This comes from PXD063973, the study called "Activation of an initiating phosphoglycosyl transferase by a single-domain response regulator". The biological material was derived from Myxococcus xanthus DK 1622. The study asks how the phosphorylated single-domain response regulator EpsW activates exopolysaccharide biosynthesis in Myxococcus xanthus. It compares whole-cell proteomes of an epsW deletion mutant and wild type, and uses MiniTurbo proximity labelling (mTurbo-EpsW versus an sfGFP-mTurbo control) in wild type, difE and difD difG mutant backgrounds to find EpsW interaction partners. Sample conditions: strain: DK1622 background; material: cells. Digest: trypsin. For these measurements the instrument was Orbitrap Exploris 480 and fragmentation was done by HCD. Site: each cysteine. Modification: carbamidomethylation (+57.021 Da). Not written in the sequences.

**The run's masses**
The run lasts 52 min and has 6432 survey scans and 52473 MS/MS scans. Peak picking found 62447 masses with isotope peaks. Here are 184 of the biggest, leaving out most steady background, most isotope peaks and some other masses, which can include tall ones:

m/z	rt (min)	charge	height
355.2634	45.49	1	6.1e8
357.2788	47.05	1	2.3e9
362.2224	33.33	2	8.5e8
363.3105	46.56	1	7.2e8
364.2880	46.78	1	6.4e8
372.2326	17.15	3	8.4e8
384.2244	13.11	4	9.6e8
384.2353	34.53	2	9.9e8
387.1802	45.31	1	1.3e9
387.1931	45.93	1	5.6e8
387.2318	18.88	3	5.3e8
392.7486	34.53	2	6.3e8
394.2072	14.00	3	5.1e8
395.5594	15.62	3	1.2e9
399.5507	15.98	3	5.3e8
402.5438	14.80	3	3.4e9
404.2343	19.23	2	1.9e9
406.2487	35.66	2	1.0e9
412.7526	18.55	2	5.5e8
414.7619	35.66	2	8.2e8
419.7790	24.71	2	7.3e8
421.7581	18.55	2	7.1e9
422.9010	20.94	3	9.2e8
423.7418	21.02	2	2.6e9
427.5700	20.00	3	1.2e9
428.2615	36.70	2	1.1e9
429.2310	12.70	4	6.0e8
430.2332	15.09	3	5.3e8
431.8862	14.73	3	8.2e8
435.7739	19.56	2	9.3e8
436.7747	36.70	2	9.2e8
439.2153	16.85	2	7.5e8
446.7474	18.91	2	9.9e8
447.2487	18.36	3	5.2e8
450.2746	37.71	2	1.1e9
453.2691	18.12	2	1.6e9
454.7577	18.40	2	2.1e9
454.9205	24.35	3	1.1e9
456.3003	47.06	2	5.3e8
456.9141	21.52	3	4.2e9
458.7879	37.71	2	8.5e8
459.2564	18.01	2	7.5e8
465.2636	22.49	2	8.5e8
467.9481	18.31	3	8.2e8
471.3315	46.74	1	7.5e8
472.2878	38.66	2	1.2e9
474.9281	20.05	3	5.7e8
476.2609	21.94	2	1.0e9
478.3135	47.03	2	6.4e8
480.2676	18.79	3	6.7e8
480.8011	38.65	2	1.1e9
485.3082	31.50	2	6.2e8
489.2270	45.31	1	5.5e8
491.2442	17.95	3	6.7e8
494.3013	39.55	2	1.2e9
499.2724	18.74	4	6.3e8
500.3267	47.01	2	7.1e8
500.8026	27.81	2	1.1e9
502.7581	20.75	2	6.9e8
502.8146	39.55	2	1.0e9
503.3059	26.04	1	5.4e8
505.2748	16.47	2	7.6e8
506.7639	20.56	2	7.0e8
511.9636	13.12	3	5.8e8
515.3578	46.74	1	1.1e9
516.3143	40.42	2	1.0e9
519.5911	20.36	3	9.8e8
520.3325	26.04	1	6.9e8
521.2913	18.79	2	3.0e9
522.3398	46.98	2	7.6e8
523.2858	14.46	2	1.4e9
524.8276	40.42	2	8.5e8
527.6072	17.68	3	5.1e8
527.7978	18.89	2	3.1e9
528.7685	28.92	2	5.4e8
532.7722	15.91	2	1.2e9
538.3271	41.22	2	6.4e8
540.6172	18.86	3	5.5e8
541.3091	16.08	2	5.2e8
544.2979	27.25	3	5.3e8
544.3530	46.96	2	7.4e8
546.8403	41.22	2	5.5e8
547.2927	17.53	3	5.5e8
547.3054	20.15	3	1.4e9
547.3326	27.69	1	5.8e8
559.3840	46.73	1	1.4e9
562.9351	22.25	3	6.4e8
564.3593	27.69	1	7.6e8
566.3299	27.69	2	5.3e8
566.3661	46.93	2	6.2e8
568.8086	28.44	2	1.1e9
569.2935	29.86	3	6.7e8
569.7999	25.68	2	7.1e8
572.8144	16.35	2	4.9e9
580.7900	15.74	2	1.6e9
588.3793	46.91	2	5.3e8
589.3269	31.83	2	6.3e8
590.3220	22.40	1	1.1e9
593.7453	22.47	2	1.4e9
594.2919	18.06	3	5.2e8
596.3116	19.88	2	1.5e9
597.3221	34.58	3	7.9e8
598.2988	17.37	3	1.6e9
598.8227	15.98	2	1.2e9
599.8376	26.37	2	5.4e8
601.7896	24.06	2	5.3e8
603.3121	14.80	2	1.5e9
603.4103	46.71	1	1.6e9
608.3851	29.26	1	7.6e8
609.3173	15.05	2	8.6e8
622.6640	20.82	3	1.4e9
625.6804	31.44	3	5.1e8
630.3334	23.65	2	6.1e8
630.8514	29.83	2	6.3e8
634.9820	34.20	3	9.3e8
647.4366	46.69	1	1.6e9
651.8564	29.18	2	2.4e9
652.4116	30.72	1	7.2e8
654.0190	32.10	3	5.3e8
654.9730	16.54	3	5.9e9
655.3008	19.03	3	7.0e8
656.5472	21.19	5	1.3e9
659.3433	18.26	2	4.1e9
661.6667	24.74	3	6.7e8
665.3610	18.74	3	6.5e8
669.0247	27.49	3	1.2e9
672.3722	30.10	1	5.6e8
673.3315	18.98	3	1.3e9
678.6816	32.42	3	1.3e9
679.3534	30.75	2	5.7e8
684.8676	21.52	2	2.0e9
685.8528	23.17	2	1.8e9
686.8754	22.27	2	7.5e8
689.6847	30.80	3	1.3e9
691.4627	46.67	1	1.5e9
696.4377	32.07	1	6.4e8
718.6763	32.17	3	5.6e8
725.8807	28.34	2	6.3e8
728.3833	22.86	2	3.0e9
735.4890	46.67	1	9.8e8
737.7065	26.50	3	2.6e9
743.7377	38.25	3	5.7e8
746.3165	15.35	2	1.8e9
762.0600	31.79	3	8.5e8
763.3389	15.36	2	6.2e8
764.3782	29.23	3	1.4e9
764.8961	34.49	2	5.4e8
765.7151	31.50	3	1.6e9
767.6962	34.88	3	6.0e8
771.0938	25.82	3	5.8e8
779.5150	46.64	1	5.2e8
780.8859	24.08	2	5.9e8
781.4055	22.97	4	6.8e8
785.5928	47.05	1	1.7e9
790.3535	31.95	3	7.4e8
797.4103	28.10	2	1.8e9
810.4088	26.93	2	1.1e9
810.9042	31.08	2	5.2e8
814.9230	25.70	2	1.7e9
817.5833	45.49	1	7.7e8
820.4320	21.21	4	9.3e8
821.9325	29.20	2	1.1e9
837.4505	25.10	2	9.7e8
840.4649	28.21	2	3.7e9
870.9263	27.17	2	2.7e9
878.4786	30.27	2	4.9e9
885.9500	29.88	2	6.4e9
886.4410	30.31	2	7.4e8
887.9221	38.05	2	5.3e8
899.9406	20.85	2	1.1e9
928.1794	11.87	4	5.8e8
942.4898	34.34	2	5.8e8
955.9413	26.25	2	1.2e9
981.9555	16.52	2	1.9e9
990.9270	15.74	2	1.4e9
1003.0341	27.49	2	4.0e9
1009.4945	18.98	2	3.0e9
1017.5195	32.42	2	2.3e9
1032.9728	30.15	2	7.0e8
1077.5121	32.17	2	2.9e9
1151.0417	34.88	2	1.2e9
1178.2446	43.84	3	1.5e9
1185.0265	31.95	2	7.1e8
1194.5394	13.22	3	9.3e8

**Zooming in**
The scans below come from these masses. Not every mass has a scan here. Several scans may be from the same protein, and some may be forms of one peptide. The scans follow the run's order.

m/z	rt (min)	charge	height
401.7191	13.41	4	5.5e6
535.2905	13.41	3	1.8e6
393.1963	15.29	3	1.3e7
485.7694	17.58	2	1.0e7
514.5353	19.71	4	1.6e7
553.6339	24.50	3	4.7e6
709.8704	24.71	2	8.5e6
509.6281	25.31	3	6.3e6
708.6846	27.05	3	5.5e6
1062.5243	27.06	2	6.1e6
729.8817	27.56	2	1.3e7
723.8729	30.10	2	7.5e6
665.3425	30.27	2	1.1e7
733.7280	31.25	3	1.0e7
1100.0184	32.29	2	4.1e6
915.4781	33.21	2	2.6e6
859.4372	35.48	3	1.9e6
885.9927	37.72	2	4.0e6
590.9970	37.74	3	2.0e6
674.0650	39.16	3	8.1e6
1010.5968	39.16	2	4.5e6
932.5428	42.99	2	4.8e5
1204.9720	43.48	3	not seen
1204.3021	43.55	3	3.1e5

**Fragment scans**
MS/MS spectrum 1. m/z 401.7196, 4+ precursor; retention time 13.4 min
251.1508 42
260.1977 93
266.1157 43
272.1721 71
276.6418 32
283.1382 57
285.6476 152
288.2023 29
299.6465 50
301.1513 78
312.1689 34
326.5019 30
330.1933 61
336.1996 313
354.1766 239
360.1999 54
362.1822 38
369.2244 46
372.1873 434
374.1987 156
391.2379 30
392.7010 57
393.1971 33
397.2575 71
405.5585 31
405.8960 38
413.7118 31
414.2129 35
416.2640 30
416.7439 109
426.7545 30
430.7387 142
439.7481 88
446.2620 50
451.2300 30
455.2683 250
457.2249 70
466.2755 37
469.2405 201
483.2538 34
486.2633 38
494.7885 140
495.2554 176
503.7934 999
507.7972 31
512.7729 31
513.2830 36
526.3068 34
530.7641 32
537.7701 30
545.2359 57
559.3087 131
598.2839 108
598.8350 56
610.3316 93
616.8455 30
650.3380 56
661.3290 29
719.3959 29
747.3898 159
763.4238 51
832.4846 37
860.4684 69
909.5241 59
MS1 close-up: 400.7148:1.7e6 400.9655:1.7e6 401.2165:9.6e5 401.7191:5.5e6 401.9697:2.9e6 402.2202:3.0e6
Interpreted peaks:
251.15: internal HL
260.20: y2
283.14: b3-H2O
299.65: b6 2+
301.15: b3
336.20: y9 3+
354.18: b4-H2O
372.19: b4
391.24: y6 2+
397.26: y3
426.75: y7 2+
446.26: y8-H2O 2+
451.23: b5-H2O
455.27: y8 2+
469.24: b5
494.79: y9-H2O 2+
495.26: y4-NH3
503.79: y9 2+
559.31: y10-H2O 2+
598.28: b6
610.33: internal PGALRD
616.85: y11 2+
909.52: y8
Peptide matches: {"DGKAPEPGALRDHLK": "99%"}
Source protein: Non-ribosomal peptide synthase MxaA (MXAN_4525, Q1D3T0)

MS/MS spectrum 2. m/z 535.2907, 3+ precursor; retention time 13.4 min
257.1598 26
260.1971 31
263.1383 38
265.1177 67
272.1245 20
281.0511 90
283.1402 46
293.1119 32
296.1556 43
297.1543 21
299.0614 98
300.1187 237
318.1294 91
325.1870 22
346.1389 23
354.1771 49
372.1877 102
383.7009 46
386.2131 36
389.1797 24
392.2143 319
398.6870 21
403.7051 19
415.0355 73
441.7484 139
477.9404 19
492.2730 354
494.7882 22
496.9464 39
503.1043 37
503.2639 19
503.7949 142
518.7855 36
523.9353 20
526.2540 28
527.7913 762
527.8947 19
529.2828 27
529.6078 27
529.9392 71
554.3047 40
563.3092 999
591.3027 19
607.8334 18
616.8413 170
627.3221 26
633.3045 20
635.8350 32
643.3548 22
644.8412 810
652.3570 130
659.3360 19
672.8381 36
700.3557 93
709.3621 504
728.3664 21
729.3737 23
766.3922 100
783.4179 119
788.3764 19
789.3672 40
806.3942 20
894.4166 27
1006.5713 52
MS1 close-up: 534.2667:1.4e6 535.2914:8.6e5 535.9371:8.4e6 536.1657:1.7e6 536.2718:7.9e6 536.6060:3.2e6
The same neutral mass as scan 1, in a different charge state and at about the same time. The peaks in common include scan 1's b4, y2, y9 2+ and y11 2+.
Interpreted peaks:
260.20: y2
283.14: b3-H2O
354.18: b4-H2O
372.19: b4
477.94: y13 3+
494.79: y9-H2O 2+
496.95: y14 3+
503.79: y9 2+
529.28: prec-H2O 3+
529.61: prec-NH3 3+
607.83: y11-H2O 2+
616.84: y11 2+
643.35: y12-H2O 2+
652.36: y12 2+
672.84: b13 2+
729.37: b14 2+
1006.57: y9
Peptide matches: {"DGKAPEPGALRDHLK": "90%"}
Source protein: Non-ribosomal peptide synthase MxaA (MXAN_4525, Q1D3T0)

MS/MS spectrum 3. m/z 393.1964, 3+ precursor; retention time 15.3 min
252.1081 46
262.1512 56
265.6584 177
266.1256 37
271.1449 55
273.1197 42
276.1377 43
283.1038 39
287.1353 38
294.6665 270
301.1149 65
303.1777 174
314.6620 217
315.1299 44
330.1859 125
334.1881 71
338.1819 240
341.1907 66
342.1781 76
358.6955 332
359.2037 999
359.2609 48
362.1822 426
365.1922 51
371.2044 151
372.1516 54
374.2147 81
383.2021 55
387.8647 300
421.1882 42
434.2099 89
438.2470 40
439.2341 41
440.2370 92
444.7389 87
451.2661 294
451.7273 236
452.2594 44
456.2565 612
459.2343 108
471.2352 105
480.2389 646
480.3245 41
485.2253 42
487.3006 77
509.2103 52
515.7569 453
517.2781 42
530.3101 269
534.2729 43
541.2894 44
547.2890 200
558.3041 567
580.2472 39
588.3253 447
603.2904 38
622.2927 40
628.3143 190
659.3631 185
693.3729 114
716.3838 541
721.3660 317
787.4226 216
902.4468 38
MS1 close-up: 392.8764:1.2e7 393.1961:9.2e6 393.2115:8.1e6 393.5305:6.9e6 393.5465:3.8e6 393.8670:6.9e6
Interpreted peaks:
266.13: internal GAH
276.14: b3
294.67: y4 2+
301.11: internal GDAG
315.13: internal AGDA
330.19: y5 2+
338.18: y2
358.70: y6 2+
451.27: y3
451.73: y8 2+
471.24: y9-H2O 2+
480.24: y9 2+
515.76: y10 2+
588.33: y4
659.36: y5
716.38: y6
787.42: y7
902.45: y8
Peptide matches: {"FAGDAGAHLYR": "99%"}
Source protein: Non-ribosomal peptide synthase MxaA (MXAN_4525, Q1D3T0)

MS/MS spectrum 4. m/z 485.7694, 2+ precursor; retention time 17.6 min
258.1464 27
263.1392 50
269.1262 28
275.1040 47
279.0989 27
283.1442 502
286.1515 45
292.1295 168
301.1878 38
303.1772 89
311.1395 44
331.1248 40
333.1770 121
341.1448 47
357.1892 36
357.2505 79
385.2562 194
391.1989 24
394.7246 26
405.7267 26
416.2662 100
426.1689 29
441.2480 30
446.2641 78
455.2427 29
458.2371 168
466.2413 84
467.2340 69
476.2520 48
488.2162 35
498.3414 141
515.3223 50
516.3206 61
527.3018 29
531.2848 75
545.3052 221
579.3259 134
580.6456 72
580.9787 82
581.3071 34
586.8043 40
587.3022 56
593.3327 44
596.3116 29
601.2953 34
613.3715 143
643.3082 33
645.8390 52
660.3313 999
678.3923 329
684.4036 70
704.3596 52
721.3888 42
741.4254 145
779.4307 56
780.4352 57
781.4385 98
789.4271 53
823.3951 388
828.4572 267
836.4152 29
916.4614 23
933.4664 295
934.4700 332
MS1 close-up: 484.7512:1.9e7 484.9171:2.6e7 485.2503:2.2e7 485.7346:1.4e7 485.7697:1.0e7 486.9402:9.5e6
Interpreted peaks:
269.13: b4-H2O
385.26: y3
405.73: y8-H2O 2+
441.25: y9-H2O 2+
498.34: y4
613.37: y5
684.40: y6
741.43: y7
828.46: y8
Peptide matches: {"AASGADIPLR": "99%"}
Source protein: Non-ribosomal peptide synthase MxaA (MXAN_4525, Q1D3T0)
Likely also present: YVEKPDQFIGEK, charge 3, m/z 484.92; its peaks: b2 263.14, y3 333.18, y4 446.26, y5 593.33, y6 721.39, y7 836.42, y8 933.47

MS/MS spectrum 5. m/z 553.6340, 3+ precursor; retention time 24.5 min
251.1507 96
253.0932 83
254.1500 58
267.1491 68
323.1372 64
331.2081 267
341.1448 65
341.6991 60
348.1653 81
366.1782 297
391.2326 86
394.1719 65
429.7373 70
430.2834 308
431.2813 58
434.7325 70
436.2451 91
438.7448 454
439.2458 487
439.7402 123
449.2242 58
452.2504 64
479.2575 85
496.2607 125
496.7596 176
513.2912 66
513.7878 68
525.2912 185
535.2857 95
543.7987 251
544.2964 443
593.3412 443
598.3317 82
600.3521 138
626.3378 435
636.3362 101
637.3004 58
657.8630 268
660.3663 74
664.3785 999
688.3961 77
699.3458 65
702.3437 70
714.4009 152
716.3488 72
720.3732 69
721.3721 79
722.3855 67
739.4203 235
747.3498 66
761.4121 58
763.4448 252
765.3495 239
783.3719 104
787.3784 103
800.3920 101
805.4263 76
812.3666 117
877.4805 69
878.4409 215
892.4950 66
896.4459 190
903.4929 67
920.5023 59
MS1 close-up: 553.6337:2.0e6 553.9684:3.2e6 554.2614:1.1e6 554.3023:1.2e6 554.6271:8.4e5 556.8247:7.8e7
Interpreted peaks:
323.14: b4-H2O
331.21: y3
341.14: b4
394.17: b5-H2O
430.28: y4
593.34: y5
637.30: b7-H2O
664.38: y6
688.40: y13 2+
763.44: y7
765.35: b8-H2O
783.37: b8
878.44: b9-H2O
896.45: b9
Peptide matches: {"EGPGADKQLVAYVVGR": "99%"}
Source protein: Non-ribosomal peptide synthase MxaA (MXAN_4525, Q1D3T0)

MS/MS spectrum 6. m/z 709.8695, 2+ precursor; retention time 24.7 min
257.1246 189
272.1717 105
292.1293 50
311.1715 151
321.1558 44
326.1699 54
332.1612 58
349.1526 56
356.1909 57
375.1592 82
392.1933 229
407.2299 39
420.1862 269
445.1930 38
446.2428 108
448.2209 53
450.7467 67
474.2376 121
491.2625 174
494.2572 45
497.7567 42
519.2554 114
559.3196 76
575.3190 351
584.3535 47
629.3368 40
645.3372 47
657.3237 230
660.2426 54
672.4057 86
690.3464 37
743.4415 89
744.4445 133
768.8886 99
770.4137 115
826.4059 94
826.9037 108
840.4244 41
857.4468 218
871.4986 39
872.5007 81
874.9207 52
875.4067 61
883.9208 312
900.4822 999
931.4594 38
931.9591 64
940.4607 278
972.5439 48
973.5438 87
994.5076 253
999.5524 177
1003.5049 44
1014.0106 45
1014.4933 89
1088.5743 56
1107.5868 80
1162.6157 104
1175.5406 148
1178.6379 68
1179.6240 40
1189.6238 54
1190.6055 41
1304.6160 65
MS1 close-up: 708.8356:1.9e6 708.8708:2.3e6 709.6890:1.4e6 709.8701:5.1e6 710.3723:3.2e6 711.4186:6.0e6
Interpreted peaks:
257.12: b4
292.13: internal GAY
326.17: internal PLD
332.16: internal PAY
349.15: internal GGAY
392.19: a5
407.23: y3
420.19: b5
450.75: y8 2+
491.26: a6
519.26: b6
575.32: y5
657.32: internal PLDPAY
690.35: y6
826.41: b9-H2O
900.48: y8
994.51: b11-H2O
999.55: y9
1162.62: y10
Peptide matches: {"AGGAYVPLDPAYPK": "90%"}
Source protein: Non-ribosomal peptide synthase MxaA (MXAN_4525, Q1D3T0)
Likely also present: VFIDDTEQALHSGEVNVPR, charge 3, m/z 709.35; its peaks: y2 272.17, y5 584.35, y7 770.41, y8 857.45, y10 1107.59

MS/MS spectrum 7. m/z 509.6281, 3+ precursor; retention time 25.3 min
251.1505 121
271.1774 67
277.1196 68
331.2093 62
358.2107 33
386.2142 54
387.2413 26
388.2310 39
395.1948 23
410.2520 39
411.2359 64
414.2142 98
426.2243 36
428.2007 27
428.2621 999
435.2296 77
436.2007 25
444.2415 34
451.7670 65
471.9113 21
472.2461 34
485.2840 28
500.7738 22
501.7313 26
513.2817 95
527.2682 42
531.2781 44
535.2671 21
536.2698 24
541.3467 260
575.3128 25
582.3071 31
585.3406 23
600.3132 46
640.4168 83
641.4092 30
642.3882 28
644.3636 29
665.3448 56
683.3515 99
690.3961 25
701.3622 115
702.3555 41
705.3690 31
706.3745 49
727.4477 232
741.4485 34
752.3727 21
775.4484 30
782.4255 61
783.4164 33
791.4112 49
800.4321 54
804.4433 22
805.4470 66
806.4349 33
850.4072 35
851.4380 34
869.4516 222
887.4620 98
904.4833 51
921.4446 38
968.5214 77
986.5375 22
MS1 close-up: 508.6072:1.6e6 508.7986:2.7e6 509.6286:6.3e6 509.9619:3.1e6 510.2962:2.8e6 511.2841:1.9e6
Interpreted peaks:
251.15: b2
271.18: y5 2+
331.21: y3
410.25: y4-H2O
411.24: y4-NH3
414.21: b3
428.26: y4
435.23: b8-H2O 2+
485.28: a4
513.28: b4
541.35: y5
582.31: b5-H2O
600.31: b5
640.42: y6
683.35: b6-H2O
701.36: b6
727.45: y7
782.43: b7-H2O
800.43: b7
869.45: b8-H2O
887.46: b8
968.52: b9-H2O
986.54: b9
Peptide matches: {"LHYVSTVSVLPVGR": "99%"}
Source protein: Non-ribosomal peptide synthase MxaA (MXAN_4525, Q1D3T0)

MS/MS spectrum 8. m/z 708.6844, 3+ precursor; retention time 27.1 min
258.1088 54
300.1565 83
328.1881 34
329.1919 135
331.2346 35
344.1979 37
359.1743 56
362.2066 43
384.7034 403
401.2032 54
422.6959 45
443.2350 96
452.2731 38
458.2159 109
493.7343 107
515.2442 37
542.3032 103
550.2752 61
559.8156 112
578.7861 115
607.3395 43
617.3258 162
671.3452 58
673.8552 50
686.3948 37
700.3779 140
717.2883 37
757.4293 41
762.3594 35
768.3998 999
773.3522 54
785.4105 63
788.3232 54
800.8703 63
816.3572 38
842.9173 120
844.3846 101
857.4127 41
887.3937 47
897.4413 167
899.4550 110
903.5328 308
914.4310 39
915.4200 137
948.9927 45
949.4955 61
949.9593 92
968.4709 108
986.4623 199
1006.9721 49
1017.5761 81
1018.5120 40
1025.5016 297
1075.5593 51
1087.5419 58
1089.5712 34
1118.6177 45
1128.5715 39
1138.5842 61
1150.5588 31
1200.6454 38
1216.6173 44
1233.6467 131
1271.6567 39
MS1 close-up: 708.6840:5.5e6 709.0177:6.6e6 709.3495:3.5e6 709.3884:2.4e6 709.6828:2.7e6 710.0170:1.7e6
Interpreted peaks:
258.11: internal ADA
300.16: internal LDA
329.19: y3
359.17: b3
384.70: y7 2+
443.24: y4
542.30: y5
671.35: y6
768.40: y7
773.35: b7
844.38: b8
897.44: y8
915.42: b9
968.47: y9
986.46: b10
1025.50: y10
1138.58: y11
Peptide matches: {"VVCLDADAAALGAEPEVNPGR": "99%"}
Source protein: Non-ribosomal peptide synthase MxaA (MXAN_4525, Q1D3T0)

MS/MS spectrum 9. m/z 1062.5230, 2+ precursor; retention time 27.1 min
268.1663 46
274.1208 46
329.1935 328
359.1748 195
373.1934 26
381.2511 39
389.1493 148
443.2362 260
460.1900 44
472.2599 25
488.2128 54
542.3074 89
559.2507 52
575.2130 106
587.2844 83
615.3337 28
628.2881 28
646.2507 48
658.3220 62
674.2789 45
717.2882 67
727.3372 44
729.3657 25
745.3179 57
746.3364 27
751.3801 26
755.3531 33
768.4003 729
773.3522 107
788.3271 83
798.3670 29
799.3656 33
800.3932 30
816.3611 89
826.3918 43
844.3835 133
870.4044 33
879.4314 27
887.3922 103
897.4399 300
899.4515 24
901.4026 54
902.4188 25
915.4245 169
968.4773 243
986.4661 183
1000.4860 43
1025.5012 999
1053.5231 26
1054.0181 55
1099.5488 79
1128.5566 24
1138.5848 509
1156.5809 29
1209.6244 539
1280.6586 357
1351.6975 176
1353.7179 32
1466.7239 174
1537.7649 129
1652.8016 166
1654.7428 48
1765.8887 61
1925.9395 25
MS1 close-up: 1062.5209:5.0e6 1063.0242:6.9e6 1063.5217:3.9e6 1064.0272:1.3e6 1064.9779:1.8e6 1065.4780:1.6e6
Same neutral mass as scan 8, in a different charge state and at about the same time. The peaks in common include scan 8's y3, y4, y5, y7, y8, y9, y10 and y11.
Interpreted peaks:
274.12: internal CL
329.19: y3
359.17: b3
373.19: internal VCL
389.15: internal CLD
443.24: y4
460.19: internal CLDA
472.26: b4
542.31: y5
587.28: b5
658.32: b6
751.38: y7-NH3
768.40: y7
773.35: b7
844.38: b8
879.43: y8-H2O
897.44: y8
915.42: b9
968.48: y9
986.47: b10
1025.50: y10
1053.52: prec-H2O 2+
1054.02: prec-NH3 2+
1099.55: b11
1138.58: y11
1156.58: b12
1209.62: y12
1280.66: y13
1351.70: y14
1466.72: y15
1537.76: y16
1652.80: y17
1765.89: y18
Peptide matches: {"VVCLDADAAALGAEPEVNPGR": "99%"}
Source protein: Non-ribosomal peptide synthase MxaA (MXAN_4525, Q1D3T0)

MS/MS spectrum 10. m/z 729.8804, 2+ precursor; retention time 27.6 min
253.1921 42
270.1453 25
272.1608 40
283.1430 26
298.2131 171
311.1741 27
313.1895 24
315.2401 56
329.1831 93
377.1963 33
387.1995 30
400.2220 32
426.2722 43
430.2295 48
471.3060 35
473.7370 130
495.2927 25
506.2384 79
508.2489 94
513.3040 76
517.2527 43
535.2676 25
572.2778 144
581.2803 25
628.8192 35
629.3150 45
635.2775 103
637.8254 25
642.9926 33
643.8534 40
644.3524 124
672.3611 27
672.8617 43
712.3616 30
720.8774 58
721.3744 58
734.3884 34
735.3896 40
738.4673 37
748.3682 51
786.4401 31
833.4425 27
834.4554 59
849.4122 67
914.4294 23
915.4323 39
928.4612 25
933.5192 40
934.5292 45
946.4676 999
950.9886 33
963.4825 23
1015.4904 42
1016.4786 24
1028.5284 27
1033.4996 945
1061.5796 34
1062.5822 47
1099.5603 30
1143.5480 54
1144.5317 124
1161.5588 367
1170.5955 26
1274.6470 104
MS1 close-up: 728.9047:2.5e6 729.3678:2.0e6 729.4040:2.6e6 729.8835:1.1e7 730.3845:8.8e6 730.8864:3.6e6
Interpreted peaks:
298.21: b3
311.17: internal LQS-H2O
329.18: internal LQS
377.20: y3
426.27: b4
473.74: y8 2+
495.29: b5-H2O
506.24: y4
508.25: y9-H2O 2+
513.30: b5
517.25: y9 2+
572.28: y10-H2O 2+
581.28: y10 2+
628.82: y11-H2O 2+
629.32: y11-NH3 2+
635.28: y5
637.83: y11 2+
720.88: prec-H2O 2+
721.37: prec-NH3 2+
748.37: y6
849.41: y7
928.46: y8-H2O
946.47: y8
1015.49: y9-H2O
1016.48: y9-NH3
1033.50: y9
1143.55: y10-H2O
1144.53: y10-NH3
1161.56: y10
1274.65: y11
Peptide matches: {"ALLQSPTLEEMAR": "90%"}
Source protein: Non-ribosomal peptide synthase MxaA (MXAN_4525, Q1D3T0)

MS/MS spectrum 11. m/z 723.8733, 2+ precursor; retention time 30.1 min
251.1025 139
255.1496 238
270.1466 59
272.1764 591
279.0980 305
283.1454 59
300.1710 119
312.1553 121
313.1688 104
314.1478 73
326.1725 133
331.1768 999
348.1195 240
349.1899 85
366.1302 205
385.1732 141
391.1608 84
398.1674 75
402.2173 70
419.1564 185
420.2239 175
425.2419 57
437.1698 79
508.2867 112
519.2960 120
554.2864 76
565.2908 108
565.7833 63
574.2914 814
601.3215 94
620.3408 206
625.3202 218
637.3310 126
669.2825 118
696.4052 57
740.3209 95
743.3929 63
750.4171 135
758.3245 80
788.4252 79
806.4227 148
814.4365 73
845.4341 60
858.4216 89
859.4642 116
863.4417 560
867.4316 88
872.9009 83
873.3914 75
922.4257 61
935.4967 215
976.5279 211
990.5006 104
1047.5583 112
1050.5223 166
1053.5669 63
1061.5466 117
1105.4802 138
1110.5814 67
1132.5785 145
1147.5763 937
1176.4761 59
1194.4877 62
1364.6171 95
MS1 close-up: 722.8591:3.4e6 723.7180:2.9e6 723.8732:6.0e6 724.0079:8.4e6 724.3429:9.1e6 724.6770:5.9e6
Interpreted peaks:
272.18: a2
300.17: b2
326.17: internal LPD
398.17: internal PDGQ
508.29: y4
565.29: y10-H2O 2+
565.78: y10-NH3 2+
574.29: y10 2+
637.33: y5
750.42: y6
922.43: b8-NH3
935.50: y8
1050.52: y9
1147.58: y10
Peptide matches: {"WLPDGQLEYLGR": "99%"}
Source protein: Non-ribosomal peptide synthase MxaA (MXAN_4525, Q1D3T0)

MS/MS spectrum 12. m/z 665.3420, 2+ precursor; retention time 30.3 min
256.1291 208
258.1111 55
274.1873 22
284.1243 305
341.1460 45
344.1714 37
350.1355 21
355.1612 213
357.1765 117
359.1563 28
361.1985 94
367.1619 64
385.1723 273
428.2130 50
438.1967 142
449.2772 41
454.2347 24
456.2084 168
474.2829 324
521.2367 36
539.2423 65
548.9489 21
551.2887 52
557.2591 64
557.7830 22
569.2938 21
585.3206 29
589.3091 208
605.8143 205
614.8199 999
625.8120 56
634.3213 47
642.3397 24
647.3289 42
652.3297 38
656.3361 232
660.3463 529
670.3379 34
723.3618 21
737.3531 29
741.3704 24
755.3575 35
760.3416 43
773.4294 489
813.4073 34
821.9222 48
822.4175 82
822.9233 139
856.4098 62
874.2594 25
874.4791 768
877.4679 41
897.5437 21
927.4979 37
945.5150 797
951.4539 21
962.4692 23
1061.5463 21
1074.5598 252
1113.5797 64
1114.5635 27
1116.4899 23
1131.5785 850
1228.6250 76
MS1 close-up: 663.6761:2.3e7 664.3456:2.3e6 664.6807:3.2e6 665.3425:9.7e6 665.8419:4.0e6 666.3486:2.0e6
Interpreted peaks:
256.13: b3
284.12: internal PGE
344.17: y2-NH3
355.16: internal PGEA
357.18: a4
359.16: internal GEAT
361.20: y2
367.16: b4-H2O
385.17: b4
428.21: a5
438.20: b5-H2O
456.21: b5
474.28: y3
539.24: b6-H2O
557.26: b6
557.78: y10-NH3 2+
569.29: internal PGEATL
589.31: y4
605.81: y11-H2O 2+
614.82: y11 2+
642.34: y5-H2O
652.33: b7-H2O
656.34: prec-H2O 2+
660.35: y5
670.34: b7
723.36: b8-H2O
741.37: b8
773.43: y6
856.41: b9
874.48: y7
927.50: y8-H2O
945.52: y8
1074.56: y9
1131.58: y10
1228.63: y11
Peptide matches: {"TPGEATLADIWR": "99%"}
Source protein: Non-ribosomal peptide synthase MxaA (MXAN_4525, Q1D3T0)

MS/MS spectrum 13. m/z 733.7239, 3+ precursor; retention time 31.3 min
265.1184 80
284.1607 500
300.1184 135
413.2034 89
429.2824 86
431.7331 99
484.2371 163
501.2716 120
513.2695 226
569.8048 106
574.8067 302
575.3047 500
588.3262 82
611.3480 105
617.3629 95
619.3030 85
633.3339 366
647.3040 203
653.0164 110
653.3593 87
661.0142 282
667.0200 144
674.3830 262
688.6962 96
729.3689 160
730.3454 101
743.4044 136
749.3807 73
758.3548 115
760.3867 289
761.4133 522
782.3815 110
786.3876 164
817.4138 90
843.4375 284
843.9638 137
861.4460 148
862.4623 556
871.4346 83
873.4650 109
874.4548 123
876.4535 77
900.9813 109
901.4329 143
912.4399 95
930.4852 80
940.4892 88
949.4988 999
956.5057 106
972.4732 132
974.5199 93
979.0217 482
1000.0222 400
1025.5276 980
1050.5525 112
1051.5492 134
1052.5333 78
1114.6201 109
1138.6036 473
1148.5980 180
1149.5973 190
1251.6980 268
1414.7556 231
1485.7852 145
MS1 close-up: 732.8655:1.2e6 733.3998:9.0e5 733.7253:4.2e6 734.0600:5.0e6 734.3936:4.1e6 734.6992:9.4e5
Interpreted peaks:
265.12: internal YT
284.16: b3-H2O
300.12: internal PDS
413.20: internal PDSL
429.28: y4
431.73: y9 2+
484.24: internal PDSLA
513.27: y10 2+
569.80: y11 2+
617.36: y6
633.33: y18 3+
647.30: internal PDSLAY
667.02: y19 3+
674.38: y7
743.40: y14 2+
761.41: y8
862.46: y9
900.98: y17 2+
940.49: y18-H2O 2+
949.50: y18 2+
1000.02: y19 2+
1025.53: y10
1050.55: y20 2+
1138.60: y11
1251.70: y12
1414.76: y13
1485.79: y14
Peptide matches: {"VTTPDSLAYLIYTSGSTGKPK": "99%"}
Source protein: Non-ribosomal peptide synthase MxaA (MXAN_4525, Q1D3T0)

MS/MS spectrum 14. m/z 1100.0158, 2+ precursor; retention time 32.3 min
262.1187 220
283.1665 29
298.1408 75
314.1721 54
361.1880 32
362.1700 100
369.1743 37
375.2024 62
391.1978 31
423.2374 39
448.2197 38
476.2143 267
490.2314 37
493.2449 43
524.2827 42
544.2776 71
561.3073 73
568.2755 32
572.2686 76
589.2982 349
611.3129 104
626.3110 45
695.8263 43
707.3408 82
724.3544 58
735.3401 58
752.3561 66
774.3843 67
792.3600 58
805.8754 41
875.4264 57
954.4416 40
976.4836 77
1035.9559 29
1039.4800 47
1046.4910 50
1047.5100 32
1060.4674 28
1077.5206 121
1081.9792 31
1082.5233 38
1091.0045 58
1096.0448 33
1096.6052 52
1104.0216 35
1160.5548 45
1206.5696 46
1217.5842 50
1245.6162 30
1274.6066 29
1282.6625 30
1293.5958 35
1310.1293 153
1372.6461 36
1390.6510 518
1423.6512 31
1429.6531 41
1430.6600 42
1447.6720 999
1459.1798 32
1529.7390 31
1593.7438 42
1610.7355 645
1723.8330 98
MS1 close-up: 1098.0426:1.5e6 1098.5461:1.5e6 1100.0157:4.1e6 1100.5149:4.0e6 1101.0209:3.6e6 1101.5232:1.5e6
Interpreted peaks:
262.12: internal FN
361.19: internal VFN
362.17: b3
375.20: internal FNL
391.20: internal NLY
423.24: y3
448.22: a4
476.21: b4
524.28: y4
561.31: a5
572.27: b5-NH3
589.30: b5
611.31: y5
695.83: y12 2+
735.34: b6-NH3
752.36: b6
774.38: y6
792.36: b7-NH3
805.88: y14 2+
875.43: y7
976.48: y8
1077.52: y9
1091.00: prec-H2O 2+
1206.57: y10
1293.60: y11
1372.65: y12-H2O
1390.65: y12
1429.65: y13-H2O
1430.66: y13-NH3
1447.67: y13
1610.74: y14
1723.83: y15
Peptide matches: {"DVFNLYGPSETTTYSTFTR": "99%"}
Source protein: Non-ribosomal peptide synthase MxaA (MXAN_4525, Q1D3T0)

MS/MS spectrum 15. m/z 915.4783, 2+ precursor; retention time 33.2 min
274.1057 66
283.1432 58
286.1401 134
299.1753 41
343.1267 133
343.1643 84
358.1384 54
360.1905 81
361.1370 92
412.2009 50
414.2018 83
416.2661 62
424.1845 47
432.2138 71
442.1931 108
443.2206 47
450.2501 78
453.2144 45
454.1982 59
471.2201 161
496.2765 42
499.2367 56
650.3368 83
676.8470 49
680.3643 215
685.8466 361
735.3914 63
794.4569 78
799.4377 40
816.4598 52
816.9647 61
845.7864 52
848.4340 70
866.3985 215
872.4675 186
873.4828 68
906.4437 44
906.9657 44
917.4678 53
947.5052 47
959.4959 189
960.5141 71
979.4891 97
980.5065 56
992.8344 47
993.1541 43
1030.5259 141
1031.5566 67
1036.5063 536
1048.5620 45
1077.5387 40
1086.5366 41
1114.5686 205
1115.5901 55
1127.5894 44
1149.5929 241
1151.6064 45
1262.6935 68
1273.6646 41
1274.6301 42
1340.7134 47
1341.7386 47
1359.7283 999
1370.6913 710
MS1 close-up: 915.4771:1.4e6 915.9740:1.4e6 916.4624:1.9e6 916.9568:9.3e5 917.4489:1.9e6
Interpreted peaks:
283.14: internal GQP
286.14: b3
343.16: b4
414.20: internal DIGQ
450.25: y3
453.21: b5-H2O
454.20: b5-NH3
471.22: b5
650.34: y5
680.36: y12 2+
735.39: y13-H2O 2+
866.40: y7
906.97: prec-NH3 2+
947.51: b10-NH3
979.49: y8
1036.51: y9
1149.59: y10
1262.69: y11
1341.74: y12-H2O
1359.73: y12
Peptide matches: {"GDIGQPLLGLSEAEFQR": "90%"}
Source protein: Non-ribosomal peptide synthase MxaA (MXAN_4525, Q1D3T0)

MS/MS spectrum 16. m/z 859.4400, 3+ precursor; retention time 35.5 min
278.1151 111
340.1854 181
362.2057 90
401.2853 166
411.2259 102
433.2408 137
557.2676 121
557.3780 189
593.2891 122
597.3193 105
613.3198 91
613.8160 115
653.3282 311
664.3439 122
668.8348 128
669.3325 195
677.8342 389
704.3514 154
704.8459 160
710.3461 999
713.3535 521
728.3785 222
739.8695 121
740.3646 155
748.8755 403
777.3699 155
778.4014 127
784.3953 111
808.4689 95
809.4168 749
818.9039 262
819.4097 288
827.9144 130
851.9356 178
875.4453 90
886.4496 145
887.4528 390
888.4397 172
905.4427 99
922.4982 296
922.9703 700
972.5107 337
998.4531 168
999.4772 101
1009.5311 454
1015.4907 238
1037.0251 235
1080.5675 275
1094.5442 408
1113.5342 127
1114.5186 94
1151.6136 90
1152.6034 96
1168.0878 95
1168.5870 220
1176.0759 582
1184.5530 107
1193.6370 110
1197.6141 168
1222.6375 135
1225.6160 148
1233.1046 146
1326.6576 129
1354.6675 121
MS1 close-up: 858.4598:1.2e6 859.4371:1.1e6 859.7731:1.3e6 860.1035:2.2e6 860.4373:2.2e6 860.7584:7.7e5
Interpreted peaks:
278.12: internal GGY
340.19: internal EPL
362.21: y3
411.23: internal PLEA
433.24: y4
613.32: b10 2+
613.82: b10 2+ isotope
653.33: y6
668.83: b11-H2O 2+
669.33: b11-NH3 2+
677.83: b11 2+
704.35: b12-H2O 2+
704.85: b12-NH3 2+
710.35: y7
713.35: b12 2+
739.87: b13-H2O 2+
740.36: b13-NH3 2+
748.88: b13 2+
784.40: b14 2+
809.42: y8
818.90: b15-H2O 2+
819.41: b15-NH3 2+
827.91: b15 2+
875.45: b16-H2O 2+
886.45: b7
922.50: y9
998.45: b8-NH3
1009.53: y10
1015.49: b8
1037.03: y20-H2O 2+
1080.57: y11
1094.54: b9-H2O
1151.61: y12
1168.09: y22 2+
1168.59: y22 2+ isotope
1222.64: y13
1225.62: b10
1354.67: b11
Peptide matches: {"QLPFREDEPLEAAASLVGGYAQSK": "99%"}
Source protein: Non-ribosomal peptide synthase MxaA (MXAN_4525, Q1D3T0)

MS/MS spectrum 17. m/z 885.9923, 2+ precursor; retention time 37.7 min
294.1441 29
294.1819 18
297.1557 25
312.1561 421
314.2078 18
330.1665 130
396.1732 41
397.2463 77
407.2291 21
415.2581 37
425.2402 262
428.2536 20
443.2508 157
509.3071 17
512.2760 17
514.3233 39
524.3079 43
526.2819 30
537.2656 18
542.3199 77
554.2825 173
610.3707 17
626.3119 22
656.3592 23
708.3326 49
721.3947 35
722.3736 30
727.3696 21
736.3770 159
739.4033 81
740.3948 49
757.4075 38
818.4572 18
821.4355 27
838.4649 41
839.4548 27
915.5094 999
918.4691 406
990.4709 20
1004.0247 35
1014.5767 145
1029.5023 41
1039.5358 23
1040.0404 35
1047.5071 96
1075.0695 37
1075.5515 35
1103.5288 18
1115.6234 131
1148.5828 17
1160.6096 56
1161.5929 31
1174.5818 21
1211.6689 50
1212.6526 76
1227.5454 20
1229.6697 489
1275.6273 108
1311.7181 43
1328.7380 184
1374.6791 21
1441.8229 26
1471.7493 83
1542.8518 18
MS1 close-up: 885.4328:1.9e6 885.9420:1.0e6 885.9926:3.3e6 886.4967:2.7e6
Interpreted peaks:
312.16: b3-H2O
314.21: internal VTL
330.17: b3
415.26: a4
425.24: b4-H2O
428.25: internal TLVN
443.25: b4
514.32: a5
524.31: b5-H2O
542.32: b5
656.36: b6
739.40: b7-H2O
757.41: b7
818.46: y8
838.46: b8-H2O
839.45: b8-NH3
915.51: y9
1014.58: y10
1115.62: y11
1211.67: y12-H2O
1212.65: y12-NH3
1229.67: y12
1311.72: y13-NH3
1328.74: y13
1441.82: y14
Peptide matches: {"EVTLVNTVPSAMGALLR": "99%"}
Source protein: Non-ribosomal peptide synthase MxaA (MXAN_4525, Q1D3T0)

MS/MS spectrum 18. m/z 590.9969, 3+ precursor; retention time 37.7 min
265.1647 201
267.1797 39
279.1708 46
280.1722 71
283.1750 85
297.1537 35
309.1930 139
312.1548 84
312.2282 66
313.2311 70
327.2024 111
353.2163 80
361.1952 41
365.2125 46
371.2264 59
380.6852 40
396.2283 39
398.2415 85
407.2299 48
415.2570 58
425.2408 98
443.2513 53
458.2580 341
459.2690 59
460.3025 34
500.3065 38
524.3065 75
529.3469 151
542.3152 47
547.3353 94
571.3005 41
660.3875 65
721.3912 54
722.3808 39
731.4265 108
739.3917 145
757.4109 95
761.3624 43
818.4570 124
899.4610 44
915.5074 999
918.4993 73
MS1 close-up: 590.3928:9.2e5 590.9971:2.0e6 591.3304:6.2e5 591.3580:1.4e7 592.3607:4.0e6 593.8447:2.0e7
Same neutral mass as scan 17, at another charge and at about the same time. Shared peaks include scan 17's b4, b5, b7, y8 and y9.
Interpreted peaks:
312.15: b3-H2O
327.20: internal LVN
415.26: a4
425.24: b4-H2O
443.25: b4
458.26: y9 2+
524.31: b5-H2O
529.35: y5
542.32: b5
660.39: y6
731.43: y7
757.41: b7
818.46: y8
915.51: y9
Peptide matches: {"EVTLVNTVPSAMGALLR": "99%"}
Source protein: Non-ribosomal peptide synthase MxaA (MXAN_4525, Q1D3T0)

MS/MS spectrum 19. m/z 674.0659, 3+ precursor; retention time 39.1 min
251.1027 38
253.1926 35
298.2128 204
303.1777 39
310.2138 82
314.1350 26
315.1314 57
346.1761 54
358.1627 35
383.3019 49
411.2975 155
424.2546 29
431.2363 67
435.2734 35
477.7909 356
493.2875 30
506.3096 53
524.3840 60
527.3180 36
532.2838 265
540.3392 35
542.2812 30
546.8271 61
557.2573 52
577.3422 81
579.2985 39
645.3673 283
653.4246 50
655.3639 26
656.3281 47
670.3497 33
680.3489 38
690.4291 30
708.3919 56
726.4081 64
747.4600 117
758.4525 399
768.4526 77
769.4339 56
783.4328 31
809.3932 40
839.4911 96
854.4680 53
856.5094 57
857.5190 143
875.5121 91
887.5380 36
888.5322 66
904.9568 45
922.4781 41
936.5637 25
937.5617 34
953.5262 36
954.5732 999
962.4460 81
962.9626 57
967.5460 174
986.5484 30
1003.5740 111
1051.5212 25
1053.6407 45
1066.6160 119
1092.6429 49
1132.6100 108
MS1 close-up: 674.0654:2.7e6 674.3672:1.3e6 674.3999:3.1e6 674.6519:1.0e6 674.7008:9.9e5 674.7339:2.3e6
Interpreted peaks:
298.21: b3
303.18: y2
310.21: internal PVL
315.13: internal DAQ
358.16: internal LED
383.30: a4
411.30: b4
424.25: internal QVPV
431.24: y3
477.79: y8 2+
524.38: b5
532.28: y4
645.37: y5
653.42: b6
758.45: y6
768.45: b7
839.49: b8
857.52: y7
936.56: y8-H2O
954.57: y8
967.55: b9
1053.64: y9
1066.62: b10
Peptide matches: {"LALILEDAQVPVLLTQQR": "99%"}
Source protein: Non-ribosomal peptide synthase MxaA (MXAN_4525, Q1D3T0)
Likely also present: YSIIGAPDTVQQGLAAFIR, charge 3, m/z 674.03; its peaks: b2 251.10, y3 435.27, y4 506.31, y5 577.34, y6 690.43, y8 875.51, y9 1003.57

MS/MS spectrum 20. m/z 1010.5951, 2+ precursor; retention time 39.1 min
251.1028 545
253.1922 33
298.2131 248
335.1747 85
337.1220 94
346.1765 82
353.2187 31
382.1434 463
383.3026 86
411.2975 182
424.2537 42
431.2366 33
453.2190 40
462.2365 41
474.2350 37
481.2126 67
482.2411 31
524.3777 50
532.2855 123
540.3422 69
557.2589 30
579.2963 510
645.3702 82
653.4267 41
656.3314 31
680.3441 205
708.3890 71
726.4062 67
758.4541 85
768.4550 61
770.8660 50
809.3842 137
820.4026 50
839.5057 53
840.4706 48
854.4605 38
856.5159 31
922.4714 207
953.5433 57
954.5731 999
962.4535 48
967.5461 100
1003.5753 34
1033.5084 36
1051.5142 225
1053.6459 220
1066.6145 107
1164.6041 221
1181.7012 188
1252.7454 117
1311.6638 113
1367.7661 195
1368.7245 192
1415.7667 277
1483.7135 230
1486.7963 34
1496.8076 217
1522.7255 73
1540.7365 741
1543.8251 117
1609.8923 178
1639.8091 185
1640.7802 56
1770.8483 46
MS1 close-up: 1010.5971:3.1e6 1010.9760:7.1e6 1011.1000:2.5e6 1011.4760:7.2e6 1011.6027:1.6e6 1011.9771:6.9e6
Same neutral mass as scan 19, at another charge and at about the same time. Shared peaks include that scan's b9, b10, y3, y4, y5, y6, y8 and y9.
Interpreted peaks:
298.21: b3
383.30: a4
411.30: b4
424.25: internal QVPV
431.24: y3
524.38: b5
532.29: y4
645.37: y5
653.43: b6
758.45: y6
768.46: b7
839.51: y7-H2O
954.57: y8
967.55: b9
1053.65: y9
1066.61: b10
1181.70: y10
1252.75: y11
1367.77: y12
1496.81: y13
1609.89: y14
Peptide matches: {"LALILEDAQVPVLLTQQR": "99%"}
Source protein: Non-ribosomal peptide synthase MxaA (MXAN_4525, Q1D3T0)
Likely also present: SYMVGNGFLELETPFMGK, charge 2, m/z 1010.48; its peaks: b2 251.10, y3 335.17, b3 382.14, b4 481.21, y4 482.24, y5 579.30, y6 680.34, y7 809.38, y8 922.47, y9 1051.51, y10 1164.60, y11 1311.66

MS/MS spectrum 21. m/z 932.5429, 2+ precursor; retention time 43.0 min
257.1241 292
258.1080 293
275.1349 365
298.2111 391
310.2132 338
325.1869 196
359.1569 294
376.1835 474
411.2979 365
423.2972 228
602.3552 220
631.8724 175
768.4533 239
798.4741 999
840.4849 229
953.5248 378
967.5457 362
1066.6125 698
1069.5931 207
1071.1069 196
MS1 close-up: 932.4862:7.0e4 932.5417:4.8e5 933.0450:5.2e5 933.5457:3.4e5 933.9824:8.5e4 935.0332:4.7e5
Compared with scan 20, the neutral mass is about 156.10 Da lighter. Shared peaks include that scan's b3, b4, b7, b9 and b10. Shifted by that mass: that scan's y3 to 275.13 (y2 here), y4 to 376.18 (y3 here), y6 to 602.36 (y5 here), y8 to 798.47 (y7 here).
Interpreted peaks:
257.12: y2-H2O
258.11: y2-NH3
275.13: y2
298.21: b3
310.21: internal PVL
325.19: internal QVP
359.16: y3-NH3
376.18: y3
411.30: b4
423.30: internal PVLL
602.36: y5
768.45: b7
798.47: y7
967.55: b9
1066.61: b10
Peptide matches: {"LALILEDAQVPVLLTQQ": "99%"}
Source protein: Non-ribosomal peptide synthase MxaA (MXAN_4525, Q1D3T0)

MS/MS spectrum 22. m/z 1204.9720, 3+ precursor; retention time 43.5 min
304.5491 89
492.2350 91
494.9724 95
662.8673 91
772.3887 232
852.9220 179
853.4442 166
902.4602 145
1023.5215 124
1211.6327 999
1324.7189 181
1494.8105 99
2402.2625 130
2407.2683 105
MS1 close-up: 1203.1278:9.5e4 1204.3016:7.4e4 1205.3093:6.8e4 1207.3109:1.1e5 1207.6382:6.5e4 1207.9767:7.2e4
Interpreted peaks:
662.87: y14 2+
772.39: y8
852.92: b17 2+
902.46: b18 2+
1023.52: b20 2+
1211.63: y13
1324.72: y14
1494.81: y16
Peptide matches: {"TGSLPVHDVVAELEADAVLEAGLLPGTALPSTSGPAR as its M+2 isotope": "60%", "something else": "40%"}
Source protein: Non-ribosomal peptide synthase MxaA (MXAN_4525, Q1D3T0), if the peptide is right

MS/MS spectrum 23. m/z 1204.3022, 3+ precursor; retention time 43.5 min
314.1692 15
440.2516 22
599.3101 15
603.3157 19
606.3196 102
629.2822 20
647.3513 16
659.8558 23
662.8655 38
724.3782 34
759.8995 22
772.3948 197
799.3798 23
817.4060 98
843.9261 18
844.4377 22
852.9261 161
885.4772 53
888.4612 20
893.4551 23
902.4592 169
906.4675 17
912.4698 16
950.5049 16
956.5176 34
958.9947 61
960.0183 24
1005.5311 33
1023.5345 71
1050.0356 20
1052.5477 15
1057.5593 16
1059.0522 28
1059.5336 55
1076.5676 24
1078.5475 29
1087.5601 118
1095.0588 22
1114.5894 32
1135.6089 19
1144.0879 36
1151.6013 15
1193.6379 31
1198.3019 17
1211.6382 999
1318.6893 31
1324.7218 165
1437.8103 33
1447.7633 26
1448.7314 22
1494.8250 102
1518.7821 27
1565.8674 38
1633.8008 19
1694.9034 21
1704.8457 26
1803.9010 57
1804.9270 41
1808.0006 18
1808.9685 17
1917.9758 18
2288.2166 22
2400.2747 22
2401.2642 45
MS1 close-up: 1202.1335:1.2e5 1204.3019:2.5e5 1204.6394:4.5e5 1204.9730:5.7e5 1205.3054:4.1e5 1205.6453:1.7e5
Interpreted peaks:
314.17: internal DVV
440.25: internal PGTAL
603.32: b12 2+
606.32: y13 2+
647.35: internal PVHDVV
659.86: b13 2+
662.87: y14 2+
724.38: b14 2+
759.90: b15 2+
772.39: y8
817.41: b16 2+
843.93: b17-H2O 2+
852.93: b17 2+
885.48: y9
888.46: b9-H2O
893.46: b18-H2O 2+
902.46: b18 2+
906.47: b9
956.52: y10
958.99: b19 2+
1005.53: b10
1023.53: b20 2+
1050.04: b21-H2O 2+
1057.56: y11
1059.05: b21 2+
1076.57: b11
1078.55: b22-H2O 2+
1087.56: b22 2+
1114.59: y12
1144.09: b23 2+
1193.64: y13-H2O
1198.30: prec-H2O 3+
1211.64: y13
1318.69: b13
1324.72: y14
1437.81: y15
1447.76: b14
1494.83: y16
1518.78: b15
1565.87: y17
1633.80: b16
1694.90: y18
1704.85: b17
1803.90: b18
1808.00: y19
2400.27: b24
2401.26: b24 isotope
Peptide matches: {"TGSLPVHDVVAELEADAVLEAGLLPGTALPSTSGPAR": "99%"}
Source protein: Non-ribosomal peptide synthase MxaA (MXAN_4525, Q1D3T0)

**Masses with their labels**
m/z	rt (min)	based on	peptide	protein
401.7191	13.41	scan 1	DGKAPEPGALRDHLK	Non-ribosomal peptide synthase MxaA (Q1D3T0)
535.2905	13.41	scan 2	DGKAPEPGALRDHLK	Non-ribosomal peptide synthase MxaA (Q1D3T0)
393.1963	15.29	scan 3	FAGDAGAHLYR	Non-ribosomal peptide synthase MxaA (Q1D3T0)
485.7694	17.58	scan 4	AASGADIPLR	Non-ribosomal peptide synthase MxaA (Q1D3T0)
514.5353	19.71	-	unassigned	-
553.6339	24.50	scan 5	EGPGADKQLVAYVVGR	Non-ribosomal peptide synthase MxaA (Q1D3T0)
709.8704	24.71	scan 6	AGGAYVPLDPAYPK	Non-ribosomal peptide synthase MxaA (Q1D3T0)
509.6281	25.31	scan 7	LHYVSTVSVLPVGR	Non-ribosomal peptide synthase MxaA (Q1D3T0)
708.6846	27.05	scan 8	VVCLDADAAALGAEPEVNPGR	Non-ribosomal peptide synthase MxaA (Q1D3T0)
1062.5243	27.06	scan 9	VVCLDADAAALGAEPEVNPGR	Non-ribosomal peptide synthase MxaA (Q1D3T0)
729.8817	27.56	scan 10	ALLQSPTLEEMAR	Non-ribosomal peptide synthase MxaA (Q1D3T0)
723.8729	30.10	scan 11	WLPDGQLEYLGR	Non-ribosomal peptide synthase MxaA (Q1D3T0)
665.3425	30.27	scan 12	TPGEATLADIWR	Non-ribosomal peptide synthase MxaA (Q1D3T0)
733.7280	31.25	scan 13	VTTPDSLAYLIYTSGSTGKPK	Non-ribosomal peptide synthase MxaA (Q1D3T0)
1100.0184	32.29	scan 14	DVFNLYGPSETTTYSTFTR	Non-ribosomal peptide synthase MxaA (Q1D3T0)
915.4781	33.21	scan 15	GDIGQPLLGLSEAEFQR	Non-ribosomal peptide synthase MxaA (Q1D3T0)
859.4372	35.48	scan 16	QLPFREDEPLEAAASLVGGYAQSK	Non-ribosomal peptide synthase MxaA (Q1D3T0)
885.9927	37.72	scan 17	EVTLVNTVPSAMGALLR	Non-ribosomal peptide synthase MxaA (Q1D3T0)
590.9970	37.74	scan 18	EVTLVNTVPSAMGALLR	Non-ribosomal peptide synthase MxaA (Q1D3T0)
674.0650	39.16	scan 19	LALILEDAQVPVLLTQQR	Non-ribosomal peptide synthase MxaA (Q1D3T0)
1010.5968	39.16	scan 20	LALILEDAQVPVLLTQQR	Non-ribosomal peptide synthase MxaA (Q1D3T0)
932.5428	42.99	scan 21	LALILEDAQVPVLLTQQ	Non-ribosomal peptide synthase MxaA (Q1D3T0)
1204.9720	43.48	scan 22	TGSLPVHDVVAELEADAVLEAGLLPGTALPSTSGPAR as its M+2 isotope (uncertain)	Non-ribosomal peptide synthase MxaA (Q1D3T0), if the peptide is right
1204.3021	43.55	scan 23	TGSLPVHDVVAELEADAVLEAGLLPGTALPSTSGPAR	Non-ribosomal peptide synthase MxaA (Q1D3T0)

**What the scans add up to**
- Scans 1, 2, 3, 4, 5, 6, 7, 8, 9, 10, 11, 12, 13, 14, 15, 16, 17, 18, 19, 20, 21 and 23: 18 peptides of Non-ribosomal peptide synthase MxaA (MXAN_4525, Q1D3T0). These scans cover residues 609-622, 625-642, 654-695, 765-781, 815-833, 896-906, 913-924, 960-990, 1040-1051, 1084-1106, 1113-1149, 1215-1231 and 1278-1315 of its 1515 residues. Scan 22 may belong here too.